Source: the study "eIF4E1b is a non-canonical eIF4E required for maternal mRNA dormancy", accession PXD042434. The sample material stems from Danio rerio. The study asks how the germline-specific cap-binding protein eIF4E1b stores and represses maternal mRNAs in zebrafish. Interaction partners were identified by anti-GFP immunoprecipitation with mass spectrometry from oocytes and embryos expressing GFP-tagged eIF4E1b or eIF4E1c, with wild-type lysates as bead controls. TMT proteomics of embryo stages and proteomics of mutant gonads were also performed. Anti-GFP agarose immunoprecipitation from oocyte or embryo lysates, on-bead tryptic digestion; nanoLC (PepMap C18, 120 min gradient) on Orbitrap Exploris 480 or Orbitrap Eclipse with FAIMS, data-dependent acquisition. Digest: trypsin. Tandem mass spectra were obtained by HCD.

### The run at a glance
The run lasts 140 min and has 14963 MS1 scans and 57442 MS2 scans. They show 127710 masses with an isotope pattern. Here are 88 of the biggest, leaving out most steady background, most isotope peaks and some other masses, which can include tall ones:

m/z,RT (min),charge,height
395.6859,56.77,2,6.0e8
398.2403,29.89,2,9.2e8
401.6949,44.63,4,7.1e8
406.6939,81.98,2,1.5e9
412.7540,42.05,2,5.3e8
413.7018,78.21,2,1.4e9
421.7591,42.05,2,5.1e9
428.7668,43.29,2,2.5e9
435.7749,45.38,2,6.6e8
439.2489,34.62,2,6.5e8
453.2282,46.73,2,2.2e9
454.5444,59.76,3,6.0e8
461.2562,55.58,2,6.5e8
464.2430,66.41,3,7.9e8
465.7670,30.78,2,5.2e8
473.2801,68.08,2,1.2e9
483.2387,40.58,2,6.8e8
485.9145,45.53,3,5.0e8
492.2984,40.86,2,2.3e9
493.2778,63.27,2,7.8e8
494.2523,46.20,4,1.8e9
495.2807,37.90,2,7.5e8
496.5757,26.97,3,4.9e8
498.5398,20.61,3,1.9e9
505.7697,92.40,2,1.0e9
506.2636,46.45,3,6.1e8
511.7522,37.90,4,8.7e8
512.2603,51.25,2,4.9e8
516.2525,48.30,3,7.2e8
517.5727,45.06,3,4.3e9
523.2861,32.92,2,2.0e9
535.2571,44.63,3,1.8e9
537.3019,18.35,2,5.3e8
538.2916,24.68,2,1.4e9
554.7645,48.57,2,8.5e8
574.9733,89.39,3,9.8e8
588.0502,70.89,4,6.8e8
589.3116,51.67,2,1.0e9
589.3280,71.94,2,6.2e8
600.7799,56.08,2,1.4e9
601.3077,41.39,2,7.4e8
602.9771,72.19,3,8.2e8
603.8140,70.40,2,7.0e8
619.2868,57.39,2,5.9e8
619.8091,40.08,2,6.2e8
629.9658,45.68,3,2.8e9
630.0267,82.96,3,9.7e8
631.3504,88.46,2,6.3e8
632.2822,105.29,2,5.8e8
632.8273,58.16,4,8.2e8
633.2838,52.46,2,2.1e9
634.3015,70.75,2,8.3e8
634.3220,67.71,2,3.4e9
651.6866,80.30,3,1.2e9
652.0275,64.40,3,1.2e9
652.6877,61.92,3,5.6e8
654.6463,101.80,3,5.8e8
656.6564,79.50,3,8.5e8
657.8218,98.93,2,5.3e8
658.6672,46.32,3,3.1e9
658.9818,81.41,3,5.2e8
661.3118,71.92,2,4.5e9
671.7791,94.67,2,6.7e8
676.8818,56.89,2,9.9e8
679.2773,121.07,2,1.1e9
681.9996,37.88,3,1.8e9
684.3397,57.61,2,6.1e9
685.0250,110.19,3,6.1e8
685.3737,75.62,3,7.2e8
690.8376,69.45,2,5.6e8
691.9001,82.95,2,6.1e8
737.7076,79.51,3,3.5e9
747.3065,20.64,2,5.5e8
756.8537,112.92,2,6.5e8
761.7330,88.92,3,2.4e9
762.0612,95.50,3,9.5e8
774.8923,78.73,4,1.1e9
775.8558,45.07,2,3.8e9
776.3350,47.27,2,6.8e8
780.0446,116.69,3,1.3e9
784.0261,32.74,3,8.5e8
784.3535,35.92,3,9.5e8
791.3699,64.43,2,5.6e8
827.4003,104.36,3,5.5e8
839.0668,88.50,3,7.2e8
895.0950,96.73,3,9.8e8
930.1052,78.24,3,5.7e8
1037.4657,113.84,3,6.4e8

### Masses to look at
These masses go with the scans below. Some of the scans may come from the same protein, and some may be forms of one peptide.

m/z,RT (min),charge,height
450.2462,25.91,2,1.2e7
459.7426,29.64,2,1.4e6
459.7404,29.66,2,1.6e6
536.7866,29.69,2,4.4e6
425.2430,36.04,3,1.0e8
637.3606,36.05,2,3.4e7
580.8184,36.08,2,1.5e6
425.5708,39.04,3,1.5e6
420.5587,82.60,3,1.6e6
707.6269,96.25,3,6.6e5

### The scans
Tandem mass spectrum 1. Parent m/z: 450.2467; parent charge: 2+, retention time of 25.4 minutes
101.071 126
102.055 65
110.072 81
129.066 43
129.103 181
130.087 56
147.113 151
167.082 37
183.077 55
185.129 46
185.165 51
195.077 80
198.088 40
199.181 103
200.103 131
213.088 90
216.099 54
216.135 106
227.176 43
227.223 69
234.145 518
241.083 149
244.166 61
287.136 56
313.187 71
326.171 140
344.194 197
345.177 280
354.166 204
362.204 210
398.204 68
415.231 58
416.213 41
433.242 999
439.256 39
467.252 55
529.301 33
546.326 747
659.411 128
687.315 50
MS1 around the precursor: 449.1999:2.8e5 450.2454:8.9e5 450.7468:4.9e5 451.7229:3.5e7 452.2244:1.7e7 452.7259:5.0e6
Identified fragments: y4+ = 433.242, y5+ = 546.326, y2+ = 234.145, y3-NH3+ = 345.177, y3+ = 362.204, b3+ = 354.166, y3-H2O+ = 344.194, y1-H2O+ = 129.103, y1+ = 147.113, b2+ = 241.083, a3+ = 326.171, int(AQ) = 200.103, y6+ = 659.411, imm(Q) = 101.071, y2-H2O+ = 216.135, int(IL-CO) = 199.181, a2+ = 213.088, int(LAQ) = 313.187, a1+ = 102.055, y4-H2O+ = 415.231, int(AQS) = 287.136, y1-NH3+ = 130.087, b4+ = 467.252, int(QS) = 216.099, int(LA) = 185.129, int(IL) = 227.176, y4-NH3+ = 416.213, int(QS-H2O) = 198.088, a4+ = 439.256, y5-NH3+ = 529.301
Hits:
- EE[Dehydrated]ILAQSK	tentative
- E[Dehydrated]EILAQSK	tentative
Source protein: Myosin-9 isoform X1 (myh9b, A0AC58J082)

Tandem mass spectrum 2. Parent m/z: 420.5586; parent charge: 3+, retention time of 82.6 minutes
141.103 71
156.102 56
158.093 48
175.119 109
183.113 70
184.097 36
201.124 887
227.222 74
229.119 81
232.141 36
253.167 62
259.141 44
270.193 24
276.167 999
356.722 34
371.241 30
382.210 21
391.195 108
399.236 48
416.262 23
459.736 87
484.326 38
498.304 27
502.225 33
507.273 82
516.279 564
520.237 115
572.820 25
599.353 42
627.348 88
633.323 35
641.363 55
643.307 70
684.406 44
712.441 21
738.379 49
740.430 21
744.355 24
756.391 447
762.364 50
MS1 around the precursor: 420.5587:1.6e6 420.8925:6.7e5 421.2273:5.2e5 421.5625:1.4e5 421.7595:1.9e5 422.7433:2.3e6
Identified fragments: y2+ = 276.167, a2+ = 201.124, y8++ = 516.279, y4+ = 520.237, y1+ = 175.119, y3+ = 391.195, b5+ = 627.348, y7++ = 459.736, y8-H2O++ = 507.273, b2+ = 229.119, y6+ = 762.364, int(LRE) = 399.236, y1-NH3+ = 158.093, y2-NH3+ = 259.141, a5+ = 599.353, y5+ = 633.323, y4-H2O+ = 502.225, b4+ = 498.304, y9++ = 572.820, y6-H2O+ = 744.355, int(LR) = 270.193, b6+ = 740.430, a6+ = 712.441
Hits:
- DLLRELEDTR	confident
Source protein: Myosin-9 isoform X1 (myh9b, A0AC58J082)

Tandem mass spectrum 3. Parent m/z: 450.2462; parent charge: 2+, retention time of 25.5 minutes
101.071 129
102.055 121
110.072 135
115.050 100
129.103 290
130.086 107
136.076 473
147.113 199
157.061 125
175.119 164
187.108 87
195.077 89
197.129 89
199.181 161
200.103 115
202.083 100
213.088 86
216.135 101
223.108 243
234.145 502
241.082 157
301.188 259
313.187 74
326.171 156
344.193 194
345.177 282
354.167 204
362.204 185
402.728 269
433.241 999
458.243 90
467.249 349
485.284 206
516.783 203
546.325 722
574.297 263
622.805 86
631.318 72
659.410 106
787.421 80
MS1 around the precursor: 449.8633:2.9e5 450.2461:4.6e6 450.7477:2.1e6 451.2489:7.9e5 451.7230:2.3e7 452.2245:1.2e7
Identified fragments: y4+ = 433.241, y5+ = 546.325, y2+ = 234.145, b4+ = 467.249, y1-H2O+ = 129.103, y3-NH3+ = 345.177, b3+ = 354.167, y1+ = 147.113, y3-H2O+ = 344.193, y3+ = 362.204, b2+ = 241.082, a3+ = 326.171, imm(Q) = 101.071, a1+ = 102.055, int(AQ) = 200.103, y1-NH3+ = 130.086, y6+ = 659.410, y2-H2O+ = 216.135, a2+ = 213.088, int(LAQ) = 313.187
Hits:
- EE[Dehydrated]ILAQSK	tentative
- E[Dehydrated]EILAQSK	tentative
Source protein: Myosin-9 isoform X1 (myh9b, A0AC58J082)

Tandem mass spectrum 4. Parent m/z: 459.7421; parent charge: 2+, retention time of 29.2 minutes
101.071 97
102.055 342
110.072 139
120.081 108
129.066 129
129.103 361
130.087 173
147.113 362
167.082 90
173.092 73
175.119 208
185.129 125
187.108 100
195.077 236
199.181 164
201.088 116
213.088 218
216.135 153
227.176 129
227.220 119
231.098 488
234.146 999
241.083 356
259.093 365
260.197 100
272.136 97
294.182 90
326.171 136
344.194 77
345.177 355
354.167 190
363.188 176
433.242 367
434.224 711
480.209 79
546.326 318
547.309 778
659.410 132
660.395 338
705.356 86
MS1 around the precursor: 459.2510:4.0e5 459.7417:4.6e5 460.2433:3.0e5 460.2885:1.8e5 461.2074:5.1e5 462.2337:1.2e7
Identified fragments: y2+ = 234.146, y5+ = 547.309, y4+ = 434.224, a2+ = 231.098, b2+ = 259.093, y1+ = 147.113, y1-H2O+ = 129.103, b2-H2O+ = 241.083, y3-H2O+ = 345.177, a1+ = 102.055, y6+ = 660.395, b3-H2O+ = 354.167, y3+ = 363.188, y1-NH3+ = 130.087, int(IL-CO) = 199.181, y2-H2O+ = 216.135, int(IL) = 227.176, int(LA) = 185.129, int(AQ[Deamidated]) = 201.088, int(AQ[Deamidated]-CO) = 173.092
Hits:
- EEILAQ[Deamidated]SK	confident
Source protein: Myosin-9 isoform X1 (myh9b, A0AC58J082)

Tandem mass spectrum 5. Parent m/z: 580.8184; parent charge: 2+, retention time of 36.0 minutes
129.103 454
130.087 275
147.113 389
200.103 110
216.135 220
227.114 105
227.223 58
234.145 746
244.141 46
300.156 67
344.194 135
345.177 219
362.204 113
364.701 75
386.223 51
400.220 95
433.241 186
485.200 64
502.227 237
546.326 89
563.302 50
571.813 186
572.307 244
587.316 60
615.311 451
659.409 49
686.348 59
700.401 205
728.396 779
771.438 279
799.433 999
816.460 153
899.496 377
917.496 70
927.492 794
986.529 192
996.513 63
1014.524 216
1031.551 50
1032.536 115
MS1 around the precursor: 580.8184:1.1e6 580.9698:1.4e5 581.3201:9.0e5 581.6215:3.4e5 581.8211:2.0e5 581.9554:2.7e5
Identified fragments: b7+ = 799.433, b8+ = 927.492, b6+ = 728.396, y2+ = 234.145, y1-H2O+ = 129.103, b5+ = 615.311, y1+ = 147.113, a8+ = 899.496, a7+ = 771.438, y1-NH3+ = 130.087, prec-NH3++ = 572.307, b4+ = 502.227, y2-H2O+ = 216.135, y3-NH3+ = 345.177, b9+ = 1014.524, a6+ = 700.401, a9+ = 986.529, prec-H2O++ = 571.813, y4+ = 433.241, y3-H2O+ = 344.194, y3+ = 362.204, int(AQ) = 200.103, b2-NH3+ = 227.114, b7++ = 400.220, y5+ = 546.326, b6++ = 364.701, y8+ = 917.496, b4-NH3+ = 485.200, b9-H2O+ = 996.513, a5+ = 587.316, y6+ = 659.409, b2+ = 244.141
Hits:
- SREEILAQSK	confident
Source protein: Myosin-9 isoform X1 (myh9b, A0AC58J082)

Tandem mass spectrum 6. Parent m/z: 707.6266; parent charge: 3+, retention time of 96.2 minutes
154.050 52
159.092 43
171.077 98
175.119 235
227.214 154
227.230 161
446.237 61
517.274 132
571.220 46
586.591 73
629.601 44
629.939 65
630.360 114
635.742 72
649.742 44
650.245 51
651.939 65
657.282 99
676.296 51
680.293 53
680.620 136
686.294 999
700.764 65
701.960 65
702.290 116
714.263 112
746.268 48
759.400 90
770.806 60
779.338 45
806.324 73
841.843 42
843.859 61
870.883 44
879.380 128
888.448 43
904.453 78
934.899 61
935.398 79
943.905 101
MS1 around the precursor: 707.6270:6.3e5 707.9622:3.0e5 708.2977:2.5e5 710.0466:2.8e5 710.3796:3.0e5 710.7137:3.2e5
Identified fragments: prec-CH4SO+++ = 686.294, y1+ = 175.119, y5+ = 517.274, y15++ = 879.380, prec-NH3+++ isotope = 702.290, y6+ = 630.360, y16++ = 943.905, y11++ = 657.282, b2-CH4SO+ = 171.077, y7+ = 759.400, y16-NH3++ = 935.398, y15+++ = 586.591, prec-NH3+++ = 701.960, y16+++ isotope = 629.939, y14++ = 843.859, y16-H2O++ = 934.899, y4+ = 446.237, y13++ = 779.338, y16+++ = 629.601
Hits:
- SM[Oxidation]EAEMIQMQEELAAAER + a calcium ion in place of two protons (+37.947 Da) (site open)	leaning
- SMEAEMIQM[Oxidation]QEELAAAER and a calcium ion in place of two protons (+37.947 Da), position not fixed by the fragments	doubtful
- SMEAEM[Oxidation]IQMQEELAAAER with a calcium ion in place of two protons (+37.947 Da) (unlocalised)	doubtful
Source protein: Myosin-9 isoform X1 (myh9b, A0AC58J082)

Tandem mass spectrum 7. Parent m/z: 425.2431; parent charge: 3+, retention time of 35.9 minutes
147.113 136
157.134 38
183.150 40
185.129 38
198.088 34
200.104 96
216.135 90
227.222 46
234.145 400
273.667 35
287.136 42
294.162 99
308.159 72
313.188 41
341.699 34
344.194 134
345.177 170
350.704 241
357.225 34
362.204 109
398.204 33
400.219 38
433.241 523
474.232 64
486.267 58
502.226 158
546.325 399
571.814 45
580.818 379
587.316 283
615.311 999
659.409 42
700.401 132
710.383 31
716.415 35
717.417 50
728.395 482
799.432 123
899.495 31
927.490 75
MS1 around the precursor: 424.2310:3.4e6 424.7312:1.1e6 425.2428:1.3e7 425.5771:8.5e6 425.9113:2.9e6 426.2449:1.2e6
Compared with scan 5, the neutral mass is about 113.09 Da heavier. Recurring here: that scan's y1+, y2+, y3+, y4+, y5+ and y6+. Shifted by that mass: scan 5's b2+ to 357.225 (b3+ here), b4+ to 615.311 (b5+ here), b5+ to 728.395 (b6+ here).
Identified fragments: b5+ = 615.311, y4+ = 433.241, b6+ = 728.395, y2+ = 234.145, y5+ = 546.325, y10++ = 580.818, a5+ = 587.316, y3-NH3+ = 345.177, int(SREE) = 502.226, y1+ = 147.113, y3-H2O+ = 344.194, a6+ = 700.401, y3+ = 362.204, int(AQ) = 200.104, y2-H2O+ = 216.135, b5++ = 308.159, b4+ = 486.267, y10-H2O++ = 571.814, y6+ = 659.409, int(AQS) = 287.136, int(LAQ) = 313.188, int(LA-CO) = 157.134, int(LA) = 185.129, int(LAQS) = 400.219, y5++ = 273.667, b3+ = 357.225, b6-H2O+ = 710.383
Hits:
- LSREEILAQSK	confident
Source protein: Myosin-9 isoform X1 (myh9b, A0AC58J082)

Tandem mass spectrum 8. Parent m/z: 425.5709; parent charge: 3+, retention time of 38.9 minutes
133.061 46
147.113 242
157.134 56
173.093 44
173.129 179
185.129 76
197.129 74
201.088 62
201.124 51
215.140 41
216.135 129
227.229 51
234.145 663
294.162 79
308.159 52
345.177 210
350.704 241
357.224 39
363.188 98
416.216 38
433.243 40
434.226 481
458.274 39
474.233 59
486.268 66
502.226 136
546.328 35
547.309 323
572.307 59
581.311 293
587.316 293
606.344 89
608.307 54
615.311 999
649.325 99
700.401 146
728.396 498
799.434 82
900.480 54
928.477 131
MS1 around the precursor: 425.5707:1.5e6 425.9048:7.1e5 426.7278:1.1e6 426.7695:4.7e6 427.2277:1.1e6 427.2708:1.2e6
Against scan 7, this peptide measures about 0.98 Da heavier. Recurring here: that scan's b3+, b4+, b5+, b5++, b6+, y1+ and y2+. Moved by the same mass, divided by the ion's charge: scan 7's y3+ to 363.188, y4+ to 434.226, y5+ to 547.309, y10++ to 581.311.
Identified fragments: b5+ = 615.311, y2+ = 234.145, b6+ = 728.396, y4+ = 434.226, y5+ = 547.309, y10++ = 581.311, a5+ = 587.316, y1+ = 147.113, y3-H2O+ = 345.177, a2+ = 173.129, a6+ = 700.401, int(SREE) = 502.226, y2-H2O+ = 216.135, y3+ = 363.188, int(LA) = 185.129, b4+ = 486.268, int(AQ[Deamidated]) = 201.088, y10-H2O++ = 572.307, int(LA-CO) = 157.134, b5++ = 308.159, b2+ = 201.124, y3-H2O++ = 173.093, a4+ = 458.274, b3+ = 357.224, y4-H2O+ = 416.216
Hits:
- LSREEILAQ[Deamidated]SK	confident
Source protein: Myosin-9 isoform X1 (myh9b, A0AC58J082)

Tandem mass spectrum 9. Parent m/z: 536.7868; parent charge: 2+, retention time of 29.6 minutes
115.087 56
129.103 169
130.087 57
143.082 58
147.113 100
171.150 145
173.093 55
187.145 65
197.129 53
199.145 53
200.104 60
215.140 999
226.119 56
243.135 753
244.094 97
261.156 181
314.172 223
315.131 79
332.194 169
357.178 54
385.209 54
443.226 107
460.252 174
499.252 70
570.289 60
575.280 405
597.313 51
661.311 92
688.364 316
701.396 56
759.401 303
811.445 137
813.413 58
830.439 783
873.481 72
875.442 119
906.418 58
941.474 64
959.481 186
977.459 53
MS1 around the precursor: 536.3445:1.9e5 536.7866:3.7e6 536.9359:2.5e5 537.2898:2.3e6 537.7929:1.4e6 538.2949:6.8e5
Identified fragments: a2+ = 215.140, y8+ = 830.439, b2+ = 243.135, y5+ = 575.280, y6+ = 688.364, y7+ = 759.401, b3+ = 314.172, y9+ = 959.481, y2+ = 261.156, y4+ = 460.252, y3+ = 332.194, y1-H2O+ = 129.103, y4-NH3+ = 443.226, y1+ = 147.113, int(DQ) = 244.094, int(DQA) = 315.131, y9-H2O+ = 941.474, int(QA) = 200.104, int(AA) = 143.082, y8-NH3+ = 813.413, y1-NH3+ = 130.087, int(AA-CO) = 115.087, int(IDQ) = 357.178, b4+ = 385.209
Hits:
- LEAAIDQANK	confident
Source protein: Myosin-9 isoform X1 (myh9b, A0AC58J082)

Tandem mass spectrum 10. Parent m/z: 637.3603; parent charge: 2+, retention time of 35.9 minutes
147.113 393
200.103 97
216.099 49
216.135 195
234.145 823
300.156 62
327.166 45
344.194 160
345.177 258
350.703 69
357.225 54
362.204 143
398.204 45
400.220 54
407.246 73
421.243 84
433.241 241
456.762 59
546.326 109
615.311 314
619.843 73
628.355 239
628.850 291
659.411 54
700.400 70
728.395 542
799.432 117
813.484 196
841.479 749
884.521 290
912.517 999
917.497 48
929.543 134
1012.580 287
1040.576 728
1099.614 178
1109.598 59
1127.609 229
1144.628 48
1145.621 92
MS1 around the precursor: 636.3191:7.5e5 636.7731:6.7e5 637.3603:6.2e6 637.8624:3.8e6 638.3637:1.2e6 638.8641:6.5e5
The same neutral mass as scan 7, at another charge and at about the same time. The peaks in common include that scan's b5+, b6+, y1+, y2+, y3+, y4+, y5+ and y6+.
Identified fragments: b8+ = 912.517, y2+ = 234.145, b7+ = 841.479, b9+ = 1040.576, b6+ = 728.395, y1+ = 147.113, b5+ = 615.311, prec-NH3++ = 628.850, a8+ = 884.521, a9+ = 1012.580, y3-NH3+ = 345.177, y4+ = 433.241, prec-H2O++ = 628.355, b10+ = 1127.609, a7+ = 813.484, y2-H2O+ = 216.135, a10+ = 1099.614, y3-H2O+ = 344.194, y3+ = 362.204, y5+ = 546.326, int(AQ) = 200.103, b7++ = 421.243, a6+ = 700.400, b8++ = 456.762, b10-H2O+ = 1109.598, int(LAQS) = 400.220, b3+ = 357.225, y6+ = 659.411, int(QS) = 216.099, y8+ = 917.497
Hits:
- LSREEILAQSK	confident
Source protein: Myosin-9 isoform X1 (myh9b, A0AC58J082)

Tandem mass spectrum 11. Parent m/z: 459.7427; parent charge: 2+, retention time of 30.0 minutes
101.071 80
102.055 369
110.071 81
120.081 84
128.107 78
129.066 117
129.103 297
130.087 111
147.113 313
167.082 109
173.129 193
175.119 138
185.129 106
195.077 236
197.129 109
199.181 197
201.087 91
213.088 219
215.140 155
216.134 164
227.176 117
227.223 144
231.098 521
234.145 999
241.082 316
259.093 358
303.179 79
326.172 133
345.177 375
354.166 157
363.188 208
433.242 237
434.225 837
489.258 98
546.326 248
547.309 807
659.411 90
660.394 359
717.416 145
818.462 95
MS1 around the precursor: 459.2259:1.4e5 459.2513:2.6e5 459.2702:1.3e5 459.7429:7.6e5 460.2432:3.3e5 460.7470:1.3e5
Same precursor as scan 4. Shared peaks include that scan's b2+, y1+, y2+, y3+, y4+, y5+ and y6+.
Identified fragments: y2+ = 234.145, y4+ = 434.225, y5+ = 547.309, a2+ = 231.098, y3-H2O+ = 345.177, a1+ = 102.055, y6+ = 660.394, b2+ = 259.093, b2-H2O+ = 241.082, y1+ = 147.113, y1-H2O+ = 129.103, y3+ = 363.188, int(IL-CO) = 199.181, y2-H2O+ = 216.134, b3-H2O+ = 354.166, int(IL) = 227.176, y1-NH3+ = 130.087, int(LA) = 185.129, int(AQ[Deamidated]) = 201.087
Hits:
- EEILAQ[Deamidated]SK	confident
Source protein: Myosin-9 isoform X1 (myh9b, A0AC58J082)

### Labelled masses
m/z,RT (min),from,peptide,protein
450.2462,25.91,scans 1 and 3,EE[Dehydrated]ILAQSK (site uncertain),myh9b
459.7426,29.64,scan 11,EEILAQ[Deamidated]SK,myh9b
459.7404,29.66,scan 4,EEILAQ[Deamidated]SK,myh9b
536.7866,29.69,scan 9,LEAAIDQANK,myh9b
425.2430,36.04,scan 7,LSREEILAQSK,myh9b
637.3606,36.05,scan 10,LSREEILAQSK,myh9b
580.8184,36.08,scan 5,SREEILAQSK,myh9b
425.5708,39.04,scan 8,LSREEILAQ[Deamidated]SK,myh9b
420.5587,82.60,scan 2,DLLRELEDTR,myh9b
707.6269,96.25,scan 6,"SM[Oxidation]EAEMIQMQEELAAAER, carrying a calcium ion in place of two protons (+37.947 Da) at an undetermined site (site uncertain)",myh9b

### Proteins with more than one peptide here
- Scans 1, 2, 3, 4, 5, 6, 7, 8, 9, 10 and 11: 6 peptides of Myosin-9 isoform X1 (myh9b, A0AC58J082). These scans cover residues 1625-1634, 1652-1672 and 1680-1697 of its 1960 residues.